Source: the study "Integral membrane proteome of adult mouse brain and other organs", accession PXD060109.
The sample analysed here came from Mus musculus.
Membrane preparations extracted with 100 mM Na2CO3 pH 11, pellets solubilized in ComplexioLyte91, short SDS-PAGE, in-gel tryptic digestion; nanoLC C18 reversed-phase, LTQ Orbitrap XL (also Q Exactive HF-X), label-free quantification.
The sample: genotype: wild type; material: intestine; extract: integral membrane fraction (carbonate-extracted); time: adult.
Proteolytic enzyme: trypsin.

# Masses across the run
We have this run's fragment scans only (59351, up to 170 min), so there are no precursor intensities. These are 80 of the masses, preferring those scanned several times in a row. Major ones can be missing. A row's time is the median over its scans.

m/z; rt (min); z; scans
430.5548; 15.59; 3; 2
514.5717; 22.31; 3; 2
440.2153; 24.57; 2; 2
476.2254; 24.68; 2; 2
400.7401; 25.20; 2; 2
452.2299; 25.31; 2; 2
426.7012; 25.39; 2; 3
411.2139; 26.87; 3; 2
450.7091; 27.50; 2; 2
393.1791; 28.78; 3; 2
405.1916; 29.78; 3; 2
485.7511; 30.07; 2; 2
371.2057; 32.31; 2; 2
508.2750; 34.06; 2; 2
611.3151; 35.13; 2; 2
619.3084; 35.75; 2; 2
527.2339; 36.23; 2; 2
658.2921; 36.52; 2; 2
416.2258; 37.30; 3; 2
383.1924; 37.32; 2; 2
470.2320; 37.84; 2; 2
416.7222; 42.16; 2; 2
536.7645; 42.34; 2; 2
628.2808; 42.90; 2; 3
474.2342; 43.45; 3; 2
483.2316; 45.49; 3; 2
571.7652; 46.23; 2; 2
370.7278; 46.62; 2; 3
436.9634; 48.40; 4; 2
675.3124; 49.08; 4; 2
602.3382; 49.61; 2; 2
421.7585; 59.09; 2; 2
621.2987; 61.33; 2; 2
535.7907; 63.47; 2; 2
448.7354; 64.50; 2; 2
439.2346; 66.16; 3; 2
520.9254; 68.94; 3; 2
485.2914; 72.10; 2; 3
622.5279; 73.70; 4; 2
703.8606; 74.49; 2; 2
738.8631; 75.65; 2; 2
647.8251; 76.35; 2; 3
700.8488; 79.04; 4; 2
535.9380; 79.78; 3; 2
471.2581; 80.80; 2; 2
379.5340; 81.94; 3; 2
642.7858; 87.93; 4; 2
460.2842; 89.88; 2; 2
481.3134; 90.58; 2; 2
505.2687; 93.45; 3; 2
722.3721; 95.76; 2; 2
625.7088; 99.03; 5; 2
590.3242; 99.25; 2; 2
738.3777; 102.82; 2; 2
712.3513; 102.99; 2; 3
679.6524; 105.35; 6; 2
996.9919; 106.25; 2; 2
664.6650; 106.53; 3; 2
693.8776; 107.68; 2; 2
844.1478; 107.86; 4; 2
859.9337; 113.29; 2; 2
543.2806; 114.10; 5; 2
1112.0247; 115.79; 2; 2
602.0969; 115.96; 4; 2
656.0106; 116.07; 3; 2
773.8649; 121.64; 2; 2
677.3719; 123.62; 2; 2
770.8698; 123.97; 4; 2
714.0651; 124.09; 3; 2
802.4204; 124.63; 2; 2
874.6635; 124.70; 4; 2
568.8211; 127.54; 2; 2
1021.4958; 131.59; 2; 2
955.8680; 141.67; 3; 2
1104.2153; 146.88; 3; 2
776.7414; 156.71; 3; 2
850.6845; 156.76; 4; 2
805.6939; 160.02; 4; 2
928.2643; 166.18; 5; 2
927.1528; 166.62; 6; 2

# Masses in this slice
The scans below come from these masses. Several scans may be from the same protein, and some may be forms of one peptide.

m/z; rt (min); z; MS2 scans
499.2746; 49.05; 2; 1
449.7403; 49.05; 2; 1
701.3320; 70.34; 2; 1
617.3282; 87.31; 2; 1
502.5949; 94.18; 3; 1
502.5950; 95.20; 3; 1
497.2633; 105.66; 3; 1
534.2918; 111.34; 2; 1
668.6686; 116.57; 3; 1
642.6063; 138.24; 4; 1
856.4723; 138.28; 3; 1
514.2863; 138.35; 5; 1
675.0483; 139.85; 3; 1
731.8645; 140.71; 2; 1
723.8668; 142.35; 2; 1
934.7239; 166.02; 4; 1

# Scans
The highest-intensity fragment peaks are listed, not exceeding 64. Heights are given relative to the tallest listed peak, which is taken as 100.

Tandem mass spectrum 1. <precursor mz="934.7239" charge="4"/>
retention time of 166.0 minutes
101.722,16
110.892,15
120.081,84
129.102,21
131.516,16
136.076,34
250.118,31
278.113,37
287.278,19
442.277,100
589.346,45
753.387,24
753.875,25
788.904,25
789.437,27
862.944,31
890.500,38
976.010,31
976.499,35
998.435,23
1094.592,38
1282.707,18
Ranking:
1) NYIAGFHPHGVLAAGAFLNLC[Carbamidomethyl]TESTGFTSLFPGIR - tentative
Source protein: 2-acylglycerol O-acyltransferase 2 (Mogat2, Q80W94), if the peptide is right
Assignments:
| m/z | ion |
|---|---|
| 442.28 | y4 |
| 589.35 | y5 |
| 890.50 | y8 |
| 1094.59 | y10 |
| 278.11 | b2 |
| 753.39 | b15^2 |
| 788.90 | b16^2 |
| 976.01 | b19^2 |
| 250.12 | a2 |
| 120.08 | immonium F |
| 136.08 | immonium Y |

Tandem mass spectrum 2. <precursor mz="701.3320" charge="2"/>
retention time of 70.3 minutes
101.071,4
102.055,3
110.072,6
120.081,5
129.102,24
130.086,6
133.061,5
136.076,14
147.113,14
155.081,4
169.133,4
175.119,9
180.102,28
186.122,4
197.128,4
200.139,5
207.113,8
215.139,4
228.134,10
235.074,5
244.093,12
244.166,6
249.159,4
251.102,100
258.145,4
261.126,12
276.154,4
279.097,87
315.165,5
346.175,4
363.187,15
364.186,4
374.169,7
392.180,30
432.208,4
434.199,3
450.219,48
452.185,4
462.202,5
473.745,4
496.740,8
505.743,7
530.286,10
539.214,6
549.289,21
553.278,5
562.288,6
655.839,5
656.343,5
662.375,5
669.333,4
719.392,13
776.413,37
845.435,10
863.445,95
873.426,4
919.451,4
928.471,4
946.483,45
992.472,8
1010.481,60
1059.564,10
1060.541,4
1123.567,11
Ranking:
1) DYIM[Oxidation]SGGLVSSEK - confident
Source protein: 2-acylglycerol O-acyltransferase 2 (Mogat2, Q80W94)
Assignments:
| m/z | ion |
|---|---|
| 147.11 | y1 |
| 276.15 | y2 |
| 363.19 | y3 |
| 450.22 | y4 |
| 549.29 | y5 |
| 662.38 | y6 |
| 719.39 | y7 |
| 776.41 | y8 |
| 863.45 | y9 |
| 1010.48 | y10 |
| 505.74 | y10^2 |
| 1123.57 | y11 |
| 562.29 | y11^2 |
| 279.10 | b2 |
| 392.18 | b3 |
| 539.21 | b4 |
| 129.10 | y1-H2O |
| 130.09 | y1-NH3 |
| 258.15 | y2-H2O |
| 432.21 | y4-H2O |
| 845.44 | y9-H2O |
| 946.48 | y10-CH4SO |
| 992.47 | y10-H2O |
| 473.75 | y10-CH4SO^2 |
| 496.74 | y10-H2O^2 |
| 1059.56 | y11-CH4SO |
| 530.29 | y11-CH4SO^2 |
| 553.28 | y11-H2O^2 |
| 374.17 | b3-H2O |
| 251.10 | a2 |
| 364.19 | a3 |
| 669.33 | precursor-CH4SO^2 |
| 228.13 | int GGL |
| 235.07 | int M[Oxidation]S |
| 261.13 | int IM[Oxidation] |
| 315.17 | int SGGL |
| 102.06 | immonium E |
| 136.08 | immonium Y |

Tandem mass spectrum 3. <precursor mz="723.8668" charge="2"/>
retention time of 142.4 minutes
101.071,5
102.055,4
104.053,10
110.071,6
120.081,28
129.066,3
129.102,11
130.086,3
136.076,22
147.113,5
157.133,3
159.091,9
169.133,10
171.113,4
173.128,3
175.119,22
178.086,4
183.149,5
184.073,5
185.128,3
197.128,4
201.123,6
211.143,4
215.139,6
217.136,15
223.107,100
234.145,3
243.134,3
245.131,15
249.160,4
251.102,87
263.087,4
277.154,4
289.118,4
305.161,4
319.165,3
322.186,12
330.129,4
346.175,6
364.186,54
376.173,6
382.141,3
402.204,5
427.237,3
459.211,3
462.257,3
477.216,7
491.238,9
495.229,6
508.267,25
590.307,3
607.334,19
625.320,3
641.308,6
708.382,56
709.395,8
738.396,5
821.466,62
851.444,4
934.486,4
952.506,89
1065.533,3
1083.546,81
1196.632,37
Ranking:
1) SYLMMLTVWFR - confident
Source protein: 2-acylglycerol O-acyltransferase 2 (Mogat2, Q80W94)
Assignments:
| m/z | ion |
|---|---|
| 175.12 | y1 |
| 322.19 | y2 |
| 508.27 | y3 |
| 607.33 | y4 |
| 708.38 | y5 |
| 821.47 | y6 |
| 952.51 | y7 |
| 1083.55 | y8 |
| 1196.63 | y9 |
| 251.10 | b2 |
| 364.19 | b3 |
| 495.23 | b4 |
| 305.16 | y2-NH3 |
| 491.24 | y3-NH3 |
| 590.31 | y4-NH3 |
| 1065.53 | y8-H2O |
| 346.18 | b3-H2O |
| 477.22 | b4-H2O |
| 223.11 | a2 |
| 173.13 | int TV-CO |
| 197.13 | int LT-H2O |
| 201.12 | int TV |
| 215.14 | int LT |
| 217.14 | int LM-CO |
| 245.13 | int LM |
| 249.16 | int YL-CO |
| 263.09 | int MM |
| 277.15 | int YL |
| 376.17 | int LMM |
| 104.05 | immonium M |
| 120.08 | immonium F |
| 136.08 | immonium Y |
| 159.09 | immonium W |

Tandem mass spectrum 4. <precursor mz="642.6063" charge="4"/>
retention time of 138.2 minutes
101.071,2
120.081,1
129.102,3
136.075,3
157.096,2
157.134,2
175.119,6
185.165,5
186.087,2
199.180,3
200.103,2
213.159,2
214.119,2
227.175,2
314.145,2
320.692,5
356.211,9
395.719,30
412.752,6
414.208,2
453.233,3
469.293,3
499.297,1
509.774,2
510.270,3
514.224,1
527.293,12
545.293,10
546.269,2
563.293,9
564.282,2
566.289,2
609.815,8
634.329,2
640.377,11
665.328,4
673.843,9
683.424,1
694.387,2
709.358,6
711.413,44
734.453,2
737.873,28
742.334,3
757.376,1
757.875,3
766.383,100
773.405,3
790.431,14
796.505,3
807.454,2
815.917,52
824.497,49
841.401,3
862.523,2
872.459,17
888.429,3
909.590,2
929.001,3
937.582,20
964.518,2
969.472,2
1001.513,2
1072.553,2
Ranking:
1) KGGGNLLAIIVGGAQEALDARPGAYR - confident
Source protein: 2-acylglycerol O-acyltransferase 2 (Mogat2, Q80W94)
Assignments:
| m/z | ion |
|---|---|
| 175.12 | y1 |
| 563.29 | y5 |
| 790.43 | y7 |
| 395.72 | y7^2 |
| 453.23 | y8^2 |
| 509.77 | y9^2 |
| 545.29 | y10^2 |
| 609.82 | y11^2 |
| 673.84 | y12^2 |
| 709.36 | y13^2 |
| 737.87 | y14^2 |
| 766.38 | y15^2 |
| 815.92 | y16^2 |
| 872.46 | y17^2 |
| 929.00 | y18^2 |
| 964.52 | y19^2 |
| 414.21 | b5 |
| 527.29 | b6 |
| 640.38 | b7 |
| 320.69 | b7^2 |
| 711.41 | b8 |
| 356.21 | b8^2 |
| 824.50 | b9 |
| 412.75 | b9^2 |
| 937.58 | b10 |
| 469.29 | b10^2 |
| 546.27 | y5-NH3 |
| 773.41 | y7-NH3 |
| 888.43 | y8-NH3 |
| 1001.51 | y9-NH3 |
| 1072.55 | y10-NH3 |
| 665.33 | y12-NH3^2 |
| 757.38 | y15-H2O^2 |
| 757.88 | y15-NH3^2 |
| 510.27 | b6-NH3 |
| 694.39 | b8-NH3 |
| 499.30 | a6 |
| 683.42 | a8 |
| 796.51 | a9 |
| 909.59 | a10 |
| 129.10 | int VG-CO |
| 157.10 | int VG |
| 185.17 | int IV-CO |
| 186.09 | int GGA |
| 199.18 | int LL-CO |
| 200.10 | int AQ |
| 213.16 | int IV |
| 214.12 | int VGG |
| 227.18 | int LL |
| 314.15 | int GGAQ |
| 101.07 | immonium Q |
| 136.08 | immonium Y |

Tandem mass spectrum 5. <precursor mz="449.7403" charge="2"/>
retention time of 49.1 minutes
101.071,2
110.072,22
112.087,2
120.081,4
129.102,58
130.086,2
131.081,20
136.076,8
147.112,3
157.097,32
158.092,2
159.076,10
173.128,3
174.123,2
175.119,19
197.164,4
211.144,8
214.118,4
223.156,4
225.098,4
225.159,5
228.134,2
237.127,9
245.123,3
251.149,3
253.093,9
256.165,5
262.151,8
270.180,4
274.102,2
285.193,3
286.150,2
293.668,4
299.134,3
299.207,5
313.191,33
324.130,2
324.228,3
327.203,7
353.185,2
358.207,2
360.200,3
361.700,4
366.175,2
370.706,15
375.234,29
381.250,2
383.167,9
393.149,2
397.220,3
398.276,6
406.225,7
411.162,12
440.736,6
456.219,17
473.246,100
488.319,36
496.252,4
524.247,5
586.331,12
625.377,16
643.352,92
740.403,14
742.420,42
Ranking:
1) SADHILSR - confident
Source protein: 2-acylglycerol O-acyltransferase 2 (Mogat2, Q80W94)
Assignments:
| m/z | ion |
|---|---|
| 175.12 | y1 |
| 262.15 | y2 |
| 375.23 | y3 |
| 488.32 | y4 |
| 625.38 | y5 |
| 313.19 | y5^2 |
| 740.40 | y6 |
| 370.71 | y6^2 |
| 406.23 | y7^2 |
| 159.08 | b2 |
| 274.10 | b3 |
| 411.16 | b4 |
| 524.25 | b5 |
| 158.09 | y1-NH3 |
| 245.12 | y2-NH3 |
| 358.21 | y3-NH3 |
| 361.70 | y6-H2O^2 |
| 397.22 | y7-H2O^2 |
| 393.15 | b4-H2O |
| 131.08 | a2 |
| 383.17 | a4 |
| 496.25 | a5 |
| 440.74 | precursor-H2O^2 |
| 324.13 | int ADH |
| 366.18 | int DHI |
| 110.07 | immonium H |
| 112.09 | immonium R-NH3 |

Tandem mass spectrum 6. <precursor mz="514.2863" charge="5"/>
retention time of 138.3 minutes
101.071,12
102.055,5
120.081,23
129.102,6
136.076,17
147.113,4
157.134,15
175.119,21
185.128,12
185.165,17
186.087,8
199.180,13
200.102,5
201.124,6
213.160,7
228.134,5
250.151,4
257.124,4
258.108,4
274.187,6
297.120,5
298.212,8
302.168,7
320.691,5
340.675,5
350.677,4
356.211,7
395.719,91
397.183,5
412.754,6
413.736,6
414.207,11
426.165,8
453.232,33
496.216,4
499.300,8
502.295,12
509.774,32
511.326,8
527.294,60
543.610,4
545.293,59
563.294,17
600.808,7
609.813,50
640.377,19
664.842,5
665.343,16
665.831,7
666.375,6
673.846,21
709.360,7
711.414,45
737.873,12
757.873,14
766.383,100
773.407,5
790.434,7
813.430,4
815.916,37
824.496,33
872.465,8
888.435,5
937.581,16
Same neutral mass as scan 4, in a different charge state and at about the same time. The peaks in common include that scan's y10^2, y11^2, y12^2, y13^2, y14^2, y15^2, y16^2 and y17^2.
Ranking:
1) KGGGNLLAIIVGGAQEALDARPGAYR - confident
Source protein: 2-acylglycerol O-acyltransferase 2 (Mogat2, Q80W94)
Assignments:
| m/z | ion |
|---|---|
| 175.12 | y1 |
| 563.29 | y5 |
| 790.43 | y7 |
| 395.72 | y7^2 |
| 453.23 | y8^2 |
| 509.77 | y9^2 |
| 545.29 | y10^2 |
| 609.81 | y11^2 |
| 673.85 | y12^2 |
| 709.36 | y13^2 |
| 737.87 | y14^2 |
| 766.38 | y15^2 |
| 815.92 | y16^2 |
| 872.47 | y17^2 |
| 414.21 | b5 |
| 527.29 | b6 |
| 640.38 | b7 |
| 320.69 | b7^2 |
| 711.41 | b8 |
| 356.21 | b8^2 |
| 824.50 | b9 |
| 412.75 | b9^2 |
| 937.58 | b10 |
| 773.41 | y7-NH3 |
| 888.44 | y8-NH3 |
| 600.81 | y11-H2O^2 |
| 664.84 | y12-H2O^2 |
| 757.87 | y15-NH3^2 |
| 397.18 | b5-NH3 |
| 499.30 | a6 |
| 157.13 | int LA-CO |
| 185.13 | int LA |
| 185.17 | int IV-CO |
| 186.09 | int GGA |
| 200.10 | int AQ |
| 213.16 | int IV |
| 228.13 | int NL |
| 257.12 | int GAQ |
| 258.11 | int QE |
| 298.21 | int LLA |
| 101.07 | immonium Q |
| 102.06 | immonium E |
| 136.08 | immonium Y |

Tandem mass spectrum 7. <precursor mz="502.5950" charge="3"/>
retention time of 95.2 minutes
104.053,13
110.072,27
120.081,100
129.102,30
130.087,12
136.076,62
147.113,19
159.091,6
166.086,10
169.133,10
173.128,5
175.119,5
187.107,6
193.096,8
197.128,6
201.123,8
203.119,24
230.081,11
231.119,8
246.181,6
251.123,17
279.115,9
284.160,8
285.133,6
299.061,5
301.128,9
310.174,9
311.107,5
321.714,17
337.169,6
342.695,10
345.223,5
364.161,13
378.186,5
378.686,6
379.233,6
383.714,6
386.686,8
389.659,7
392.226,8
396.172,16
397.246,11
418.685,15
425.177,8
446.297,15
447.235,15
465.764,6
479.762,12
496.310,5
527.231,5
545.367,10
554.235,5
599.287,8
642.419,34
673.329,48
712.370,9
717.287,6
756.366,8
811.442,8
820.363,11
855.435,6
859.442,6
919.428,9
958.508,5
Ranking:
1) YM[Oxidation]KDYFPVSLVK - confident
Source protein: 2-acylglycerol O-acyltransferase 2 (Mogat2, Q80W94)
Assignments:
| m/z | ion |
|---|---|
| 147.11 | y1 |
| 246.18 | y2 |
| 446.30 | y4 |
| 545.37 | y5 |
| 642.42 | y6 |
| 321.71 | y6^2 |
| 311.11 | b2 |
| 554.24 | b4 |
| 717.29 | b5 |
| 129.10 | y1-H2O |
| 130.09 | y1-NH3 |
| 284.16 | int PVS |
| 397.25 | int PVSL |
| 496.31 | int PVSLV |
| 104.05 | immonium M |
| 120.08 | immonium F |
| 136.08 | immonium Y |
Probable co-eluting peptide: GKHFELVFMVM[Oxidation]PEHYK (4+, m/z 502.75): y2 310.17, y3 447.24, y5 673.33, b7 811.44, y6 820.36

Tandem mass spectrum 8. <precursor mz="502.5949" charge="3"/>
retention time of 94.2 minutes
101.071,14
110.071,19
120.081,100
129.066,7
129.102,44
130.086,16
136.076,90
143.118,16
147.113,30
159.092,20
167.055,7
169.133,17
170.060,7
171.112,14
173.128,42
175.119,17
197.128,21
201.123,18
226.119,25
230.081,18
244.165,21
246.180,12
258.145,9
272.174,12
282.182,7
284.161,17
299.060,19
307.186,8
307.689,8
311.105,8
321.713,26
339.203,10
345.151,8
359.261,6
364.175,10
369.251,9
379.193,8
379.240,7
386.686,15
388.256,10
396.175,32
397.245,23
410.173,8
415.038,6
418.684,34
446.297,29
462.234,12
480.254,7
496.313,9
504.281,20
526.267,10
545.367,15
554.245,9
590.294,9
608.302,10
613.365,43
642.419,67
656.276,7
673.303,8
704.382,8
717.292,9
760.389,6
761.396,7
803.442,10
Same precursor as scan 7. Shared peaks include scan 7's b2, b5, y1, y2, y4, y5, y6 and y6^2.
Ranking:
1) YM[Oxidation]KDYFPVSLVK - confident
Source protein: 2-acylglycerol O-acyltransferase 2 (Mogat2, Q80W94)
Assignments:
| m/z | ion |
|---|---|
| 147.11 | y1 |
| 246.18 | y2 |
| 359.26 | y3 |
| 446.30 | y4 |
| 545.37 | y5 |
| 642.42 | y6 |
| 321.71 | y6^2 |
| 311.11 | b2 |
| 717.29 | b5 |
| 129.10 | y1-H2O |
| 130.09 | y1-NH3 |
| 284.16 | int PVS |
| 397.25 | int PVSL |
| 496.31 | int PVSLV |
| 120.08 | immonium F |
| 136.08 | immonium Y |

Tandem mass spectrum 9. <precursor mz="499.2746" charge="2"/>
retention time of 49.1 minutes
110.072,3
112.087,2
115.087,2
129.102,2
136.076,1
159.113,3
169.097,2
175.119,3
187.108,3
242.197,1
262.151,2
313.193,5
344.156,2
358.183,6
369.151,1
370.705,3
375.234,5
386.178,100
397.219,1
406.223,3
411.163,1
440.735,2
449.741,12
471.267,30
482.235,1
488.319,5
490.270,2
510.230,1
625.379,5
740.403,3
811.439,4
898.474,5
Compared with scan 5, the neutral mass is about 99.07 Da heavier. Shared peaks include that scan's y2, y3, y4, y5, y5^2, y6, y6^2 and y7^2. Shifted by that mass: scan 5's b4 to 510.23 (b5 here).
Ranking:
1) VSADHILSR - confident
Source protein: 2-acylglycerol O-acyltransferase 2 (Mogat2, Q80W94)
Assignments:
| m/z | ion |
|---|---|
| 175.12 | y1 |
| 262.15 | y2 |
| 375.23 | y3 |
| 488.32 | y4 |
| 625.38 | y5 |
| 313.19 | y5^2 |
| 740.40 | y6 |
| 370.71 | y6^2 |
| 811.44 | y7 |
| 406.22 | y7^2 |
| 898.47 | y8 |
| 449.74 | y8^2 |
| 187.11 | b2 |
| 510.23 | b5 |
| 397.22 | y7-H2O^2 |
| 440.74 | y8-H2O^2 |
| 169.10 | b2-H2O |
| 159.11 | a2 |
| 482.24 | a5 |
| 490.27 | precursor-H2O^2 |
| 411.16 | int SADH |
| 110.07 | immonium H |
| 112.09 | immonium R-NH3 |

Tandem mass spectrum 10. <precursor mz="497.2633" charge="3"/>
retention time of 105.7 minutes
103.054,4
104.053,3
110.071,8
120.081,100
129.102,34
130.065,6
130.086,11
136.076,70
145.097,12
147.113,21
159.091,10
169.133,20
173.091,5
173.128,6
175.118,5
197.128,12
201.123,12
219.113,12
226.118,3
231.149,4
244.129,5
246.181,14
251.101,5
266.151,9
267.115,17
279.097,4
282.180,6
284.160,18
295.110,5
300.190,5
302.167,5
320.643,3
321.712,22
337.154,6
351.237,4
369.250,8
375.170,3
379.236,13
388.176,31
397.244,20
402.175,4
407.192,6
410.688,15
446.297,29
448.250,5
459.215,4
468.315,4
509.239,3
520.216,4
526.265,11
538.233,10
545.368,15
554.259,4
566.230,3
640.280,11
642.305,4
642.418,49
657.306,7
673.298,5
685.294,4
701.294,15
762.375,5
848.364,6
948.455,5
Against scan 8, this peptide measures about 15.99 Da lighter. Shared peaks include that scan's y1, y2, y4, y5, y6 and y6^2. Moved by the same mass: scan 8's b2 to 295.11, b5 to 701.29.
Ranking:
1) YMKDYFPVSLVK - confident
Source protein: 2-acylglycerol O-acyltransferase 2 (Mogat2, Q80W94)
Assignments:
| m/z | ion |
|---|---|
| 147.11 | y1 |
| 246.18 | y2 |
| 446.30 | y4 |
| 545.37 | y5 |
| 642.42 | y6 |
| 321.71 | y6^2 |
| 295.11 | b2 |
| 538.23 | b4 |
| 701.29 | b5 |
| 848.36 | b6 |
| 129.10 | y1-H2O |
| 130.09 | y1-NH3 |
| 267.12 | a2 |
| 673.30 | a5 |
| 169.13 | int PV-CO |
| 173.13 | int SL-CO |
| 197.13 | int PV |
| 201.12 | int SL |
| 244.13 | int KD |
| 251.10 | int DY-CO |
| 266.15 | int PVS-H2O |
| 279.10 | int DY |
| 282.18 | int VSL-H2O |
| 284.16 | int PVS |
| 300.19 | int VSL |
| 375.17 | int MKD |
| 397.24 | int PVSL |
| 407.19 | int KDY |
| 554.26 | int KDYF |
| 104.05 | immonium M |
| 120.08 | immonium F |
| 136.08 | immonium Y |

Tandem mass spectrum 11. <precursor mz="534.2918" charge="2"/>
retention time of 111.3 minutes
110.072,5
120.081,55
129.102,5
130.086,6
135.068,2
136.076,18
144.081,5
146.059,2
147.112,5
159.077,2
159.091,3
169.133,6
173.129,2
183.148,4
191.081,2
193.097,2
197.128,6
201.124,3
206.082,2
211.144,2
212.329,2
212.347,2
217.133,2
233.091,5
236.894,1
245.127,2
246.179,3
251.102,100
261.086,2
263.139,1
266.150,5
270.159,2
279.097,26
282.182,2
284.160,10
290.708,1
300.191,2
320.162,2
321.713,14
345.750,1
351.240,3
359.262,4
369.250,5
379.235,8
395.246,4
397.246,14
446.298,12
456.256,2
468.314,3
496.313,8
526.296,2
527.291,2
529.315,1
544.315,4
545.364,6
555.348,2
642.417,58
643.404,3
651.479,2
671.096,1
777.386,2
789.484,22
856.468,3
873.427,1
Relative to scan 10, the neutral mass is about 422.20 Da lighter. Shared peaks include scan 10's y1, y2, y4, y5, y6 and y6^2. Shifted by that mass: scan 10's b5 to 279.10 (b2 here).
Ranking:
1) DYFPVSLVK - confident
Source protein: 2-acylglycerol O-acyltransferase 2 (Mogat2, Q80W94)
Assignments:
| m/z | ion |
|---|---|
| 147.11 | y1 |
| 246.18 | y2 |
| 359.26 | y3 |
| 446.30 | y4 |
| 545.36 | y5 |
| 642.42 | y6 |
| 321.71 | y6^2 |
| 789.48 | y7 |
| 395.25 | y7^2 |
| 279.10 | b2 |
| 129.10 | y1-H2O |
| 130.09 | y1-NH3 |
| 261.09 | b2-H2O |
| 251.10 | a2 |
| 169.13 | int PV-CO |
| 173.13 | int SL-CO |
| 197.13 | int PV |
| 201.12 | int SL |
| 217.13 | int FP-CO |
| 245.13 | int FP |
| 266.15 | int PVS-H2O |
| 282.18 | int VSL-H2O |
| 284.16 | int PVS |
| 300.19 | int VSL |
| 397.25 | int PVSL |
| 496.31 | int PVSLV |
| 120.08 | immonium F |
| 136.08 | immonium Y |

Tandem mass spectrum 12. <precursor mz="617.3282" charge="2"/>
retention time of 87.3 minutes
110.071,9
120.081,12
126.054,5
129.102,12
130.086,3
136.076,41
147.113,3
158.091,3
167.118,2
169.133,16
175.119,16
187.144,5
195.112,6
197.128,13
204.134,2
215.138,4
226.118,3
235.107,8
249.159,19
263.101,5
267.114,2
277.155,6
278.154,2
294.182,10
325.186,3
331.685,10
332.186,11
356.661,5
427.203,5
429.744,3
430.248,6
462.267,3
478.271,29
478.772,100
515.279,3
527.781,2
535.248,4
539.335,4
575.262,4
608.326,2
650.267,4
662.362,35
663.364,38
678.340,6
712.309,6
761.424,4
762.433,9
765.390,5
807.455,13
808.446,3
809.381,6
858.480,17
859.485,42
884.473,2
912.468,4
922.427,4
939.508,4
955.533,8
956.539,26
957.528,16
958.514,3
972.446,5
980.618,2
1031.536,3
Ranking:
1) [Formyl]-QGGRPIQFFR - doubtful
Source protein: 2-acylglycerol O-acyltransferase 2 (Mogat2, Q80W94), if the peptide is right
Assignments:
| m/z | ion |
|---|---|
| 175.12 | y1 |
| 807.46 | y6 |
| 427.20 | b4 |
| 765.39 | b7 |
| 912.47 | b8 |
| 158.09 | y1-NH3 |
| 884.47 | a8 |
| 608.33 | precursor-H2O^2 |
| 120.08 | immonium F |

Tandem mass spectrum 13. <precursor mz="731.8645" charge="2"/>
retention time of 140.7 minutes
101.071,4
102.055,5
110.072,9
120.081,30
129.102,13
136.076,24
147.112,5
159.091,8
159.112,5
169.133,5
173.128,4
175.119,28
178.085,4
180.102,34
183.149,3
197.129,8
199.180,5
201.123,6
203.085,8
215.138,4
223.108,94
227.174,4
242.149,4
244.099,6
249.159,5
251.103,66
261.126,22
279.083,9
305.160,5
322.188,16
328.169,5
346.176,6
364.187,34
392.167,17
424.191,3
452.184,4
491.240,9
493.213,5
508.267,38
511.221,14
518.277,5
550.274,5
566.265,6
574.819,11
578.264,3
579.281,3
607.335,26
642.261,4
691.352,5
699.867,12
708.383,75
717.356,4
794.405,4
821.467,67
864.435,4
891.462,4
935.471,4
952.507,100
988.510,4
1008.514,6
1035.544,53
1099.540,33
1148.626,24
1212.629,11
Compared with scan 3, this peptide measures about 16.00 Da heavier. Shared peaks include that scan's b3, y1, y2, y3, y4, y5, y6 and y7. Moved by the same mass: scan 3's b4 to 511.22, y8 to 1099.54, y9 to 1212.63.
Ranking:
1) SYLM[Oxidation]MLTVWFR - confident
Source protein: 2-acylglycerol O-acyltransferase 2 (Mogat2, Q80W94)
Assignments:
| m/z | ion |
|---|---|
| 175.12 | y1 |
| 322.19 | y2 |
| 508.27 | y3 |
| 607.34 | y4 |
| 708.38 | y5 |
| 821.47 | y6 |
| 952.51 | y7 |
| 1099.54 | y8 |
| 550.27 | y8^2 |
| 1212.63 | y9 |
| 251.10 | b2 |
| 364.19 | b3 |
| 511.22 | b4 |
| 642.26 | b5 |
| 305.16 | y2-NH3 |
| 491.24 | y3-NH3 |
| 691.35 | y5-NH3 |
| 1035.54 | y8-CH4SO |
| 518.28 | y8-CH4SO^2 |
| 1148.63 | y9-CH4SO |
| 346.18 | b3-H2O |
| 493.21 | b4-H2O |
| 578.26 | b5-CH4SO |
| 891.46 | b8-CH4SO |
| 223.11 | a2 |
| 699.87 | precursor-CH4SO^2 |
| 173.13 | int TV-CO |
| 197.13 | int LT-H2O |
| 201.12 | int TV |
| 215.14 | int LT |
| 261.13 | int LM[Oxidation] |
| 279.08 | int M[Oxidation]M |
| 392.17 | int LM[Oxidation]M |
| 424.19 | int YLM[Oxidation] |
| 120.08 | immonium F |
| 136.08 | immonium Y |
| 159.09 | immonium W |

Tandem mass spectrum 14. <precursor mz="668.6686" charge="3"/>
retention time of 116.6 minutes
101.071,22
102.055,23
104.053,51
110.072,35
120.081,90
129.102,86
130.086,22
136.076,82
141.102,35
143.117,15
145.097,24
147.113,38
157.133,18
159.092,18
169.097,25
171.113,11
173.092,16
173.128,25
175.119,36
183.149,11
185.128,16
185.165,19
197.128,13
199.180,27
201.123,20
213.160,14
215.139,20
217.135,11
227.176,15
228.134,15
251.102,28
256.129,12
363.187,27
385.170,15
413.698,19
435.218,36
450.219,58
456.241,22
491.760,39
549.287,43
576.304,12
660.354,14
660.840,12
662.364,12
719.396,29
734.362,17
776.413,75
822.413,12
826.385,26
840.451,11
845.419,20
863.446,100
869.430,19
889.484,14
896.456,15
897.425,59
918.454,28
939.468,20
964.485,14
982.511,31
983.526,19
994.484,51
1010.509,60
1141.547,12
Compared with scan 2, the neutral mass is about 602.33 Da heavier. The peaks in common include that scan's y1, y3, y4, y5, y7, y8 and y9. Shifted by that mass: scan 2's b4 to 1141.55 (b9 here).
Ranking:
1) APFFRDYIMSGGLVSSEK - confident
Source protein: 2-acylglycerol O-acyltransferase 2 (Mogat2, Q80W94)
Assignments:
| m/z | ion |
|---|---|
| 147.11 | y1 |
| 363.19 | y3 |
| 450.22 | y4 |
| 549.29 | y5 |
| 719.40 | y7 |
| 776.41 | y8 |
| 863.45 | y9 |
| 994.48 | y10 |
| 918.45 | y16^2 |
| 169.10 | b2 |
| 734.36 | b6 |
| 897.43 | b7 |
| 1010.51 | b8 |
| 1141.55 | b9 |
| 129.10 | y1-H2O |
| 130.09 | y1-NH3 |
| 173.09 | y3-H2O^2 |
| 141.10 | a2 |
| 869.43 | a7 |
| 982.51 | a8 |
| 143.12 | int GL-CO |
| 171.11 | int GL |
| 185.17 | int LV-CO |
| 213.16 | int LV |
| 228.13 | int GGL |
| 826.39 | int PFFRDY |
| 102.06 | immonium E |
| 104.05 | immonium M |
| 120.08 | immonium F |
| 136.08 | immonium Y |

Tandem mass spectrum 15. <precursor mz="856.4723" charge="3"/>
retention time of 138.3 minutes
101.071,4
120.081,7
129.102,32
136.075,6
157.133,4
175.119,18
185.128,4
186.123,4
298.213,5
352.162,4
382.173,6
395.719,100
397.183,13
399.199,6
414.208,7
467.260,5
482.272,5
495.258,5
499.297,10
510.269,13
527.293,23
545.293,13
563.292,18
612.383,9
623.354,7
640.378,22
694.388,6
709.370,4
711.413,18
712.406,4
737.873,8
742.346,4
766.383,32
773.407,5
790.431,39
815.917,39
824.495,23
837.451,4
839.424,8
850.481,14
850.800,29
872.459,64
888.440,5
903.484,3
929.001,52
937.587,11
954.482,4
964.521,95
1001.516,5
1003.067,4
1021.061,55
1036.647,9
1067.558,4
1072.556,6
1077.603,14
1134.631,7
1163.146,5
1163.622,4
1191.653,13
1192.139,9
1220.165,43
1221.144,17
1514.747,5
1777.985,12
Same neutral mass as scan 6, in a different charge state and at about the same time. The peaks in common include that scan's y5, y7, y7^2, y10^2, y14^2, y15^2, y16^2 and y17^2.
Ranking:
1) KGGGNLLAIIVGGAQEALDARPGAYR - confident
Source protein: 2-acylglycerol O-acyltransferase 2 (Mogat2, Q80W94)
Assignments:
| m/z | ion |
|---|---|
| 175.12 | y1 |
| 563.29 | y5 |
| 790.43 | y7 |
| 395.72 | y7^2 |
| 545.29 | y10^2 |
| 737.87 | y14^2 |
| 766.38 | y15^2 |
| 815.92 | y16^2 |
| 872.46 | y17^2 |
| 929.00 | y18^2 |
| 964.52 | y19^2 |
| 1021.06 | y20^2 |
| 1077.60 | y21^2 |
| 1134.63 | y22^2 |
| 1163.15 | y23^2 |
| 1191.65 | y24^2 |
| 1220.17 | y25^2 |
| 186.12 | b2 |
| 414.21 | b5 |
| 527.29 | b6 |
| 640.38 | b7 |
| 711.41 | b8 |
| 824.50 | b9 |
| 937.59 | b10 |
| 1036.65 | b11 |
| 1777.99 | b19 |
| 1003.07 | b21^2 |
| 773.41 | y7-NH3 |
| 888.44 | y8-NH3 |
| 1001.52 | y9-NH3 |
| 1072.56 | y10-NH3 |
| 397.18 | b5-NH3 |
| 510.27 | b6-NH3 |
| 623.35 | b7-NH3 |
| 694.39 | b8-NH3 |
| 499.30 | a6 |
| 612.38 | a7 |
| 850.80 | precursor-NH3^3 |
| 157.13 | int LA-CO |
| 185.13 | int LA |
| 298.21 | int LLA |
| 101.07 | immonium Q |
| 136.08 | immonium Y |

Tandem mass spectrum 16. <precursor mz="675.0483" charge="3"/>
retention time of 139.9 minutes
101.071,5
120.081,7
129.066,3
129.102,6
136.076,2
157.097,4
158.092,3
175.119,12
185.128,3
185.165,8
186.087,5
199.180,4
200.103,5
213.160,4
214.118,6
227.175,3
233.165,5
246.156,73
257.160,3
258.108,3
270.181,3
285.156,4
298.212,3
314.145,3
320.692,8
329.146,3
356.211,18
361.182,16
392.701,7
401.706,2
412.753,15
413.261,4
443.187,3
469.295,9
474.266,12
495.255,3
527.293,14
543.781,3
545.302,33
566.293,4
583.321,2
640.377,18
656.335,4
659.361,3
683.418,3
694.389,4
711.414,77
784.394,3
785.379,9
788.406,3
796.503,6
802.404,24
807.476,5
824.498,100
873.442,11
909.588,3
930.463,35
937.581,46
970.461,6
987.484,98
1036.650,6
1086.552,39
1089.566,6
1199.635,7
Against scan 15, the neutral mass is about 544.27 Da lighter. The peaks in common include that scan's b6, b7, b8, b9, b10, b11 and y1. Moved by the same mass, divided by the ion's charge: that scan's y7 to 246.16 (y2 here), y16^2 to 543.78 (y11^2 here).
Ranking:
1) KGGGNLLAIIVGGAQEALDAR - confident
Source protein: 2-acylglycerol O-acyltransferase 2 (Mogat2, Q80W94)
Assignments:
| m/z | ion |
|---|---|
| 175.12 | y1 |
| 246.16 | y2 |
| 361.18 | y3 |
| 474.27 | y4 |
| 545.30 | y5 |
| 802.40 | y7 |
| 401.71 | y7^2 |
| 873.44 | y8 |
| 930.46 | y9 |
| 987.48 | y10 |
| 1086.55 | y11 |
| 543.78 | y11^2 |
| 1199.64 | y12 |
| 527.29 | b6 |
| 640.38 | b7 |
| 320.69 | b7^2 |
| 711.41 | b8 |
| 356.21 | b8^2 |
| 824.50 | b9 |
| 412.75 | b9^2 |
| 937.58 | b10 |
| 469.30 | b10^2 |
| 1036.65 | b11 |
| 158.09 | y1-NH3 |
| 656.34 | y6-H2O |
| 784.39 | y7-H2O |
| 785.38 | y7-NH3 |
| 392.70 | y7-H2O^2 |
| 970.46 | y10-NH3 |
| 694.39 | b8-NH3 |
| 807.48 | b9-NH3 |
| 683.42 | a8 |
| 796.50 | a9 |
| 909.59 | a10 |
| 129.07 | int GA |
| 129.10 | int VG-CO |
| 157.10 | int VG |
| 185.13 | int LA |
| 185.17 | int IV-CO |
| 186.09 | int GGA |
| 199.18 | int LL-CO |
| 200.10 | int AQ |
| 213.16 | int IV |
| 214.12 | int VGG |
| 227.18 | int LL |
| 258.11 | int QE |
| 270.18 | int IVG |
| 285.16 | int GNL |
| 298.21 | int LLA |
| 314.15 | int GGAQ |
| 329.15 | int AQE |
| 101.07 | immonium Q |

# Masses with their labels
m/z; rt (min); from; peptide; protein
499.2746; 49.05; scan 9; VSADHILSR; Mogat2
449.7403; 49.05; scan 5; SADHILSR; Mogat2
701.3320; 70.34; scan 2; DYIM[Oxidation]SGGLVSSEK; Mogat2
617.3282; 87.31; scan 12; [Formyl]-QGGRPIQFFR (only a guess); Mogat2, if the peptide is right
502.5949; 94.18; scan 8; YM[Oxidation]KDYFPVSLVK; Mogat2
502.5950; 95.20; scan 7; YM[Oxidation]KDYFPVSLVK; Mogat2
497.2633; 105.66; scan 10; YMKDYFPVSLVK; Mogat2
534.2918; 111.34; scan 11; DYFPVSLVK; Mogat2
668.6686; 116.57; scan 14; APFFRDYIMSGGLVSSEK; Mogat2
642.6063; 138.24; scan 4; KGGGNLLAIIVGGAQEALDARPGAYR; Mogat2
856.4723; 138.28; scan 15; KGGGNLLAIIVGGAQEALDARPGAYR; Mogat2
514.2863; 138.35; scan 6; KGGGNLLAIIVGGAQEALDARPGAYR; Mogat2
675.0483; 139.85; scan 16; KGGGNLLAIIVGGAQEALDAR; Mogat2
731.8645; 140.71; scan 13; SYLM[Oxidation]MLTVWFR; Mogat2
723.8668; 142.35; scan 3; SYLMMLTVWFR; Mogat2
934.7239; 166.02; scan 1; NYIAGFHPHGVLAAGAFLNLC[Carbamidomethyl]TESTGFTSLFPGIR (uncertain); Mogat2, if the peptide is right

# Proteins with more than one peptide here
- Scans 2, 3, 4, 5, 6, 7, 8, 9, 10, 11, 13, 14, 15 and 16: 9 peptides of 2-acylglycerol O-acyltransferase 2 (Mogat2, Q80W94). These scans cover residues 82-93 and 137-200 of its 334 residues. Scans 1 and 12 may belong here too.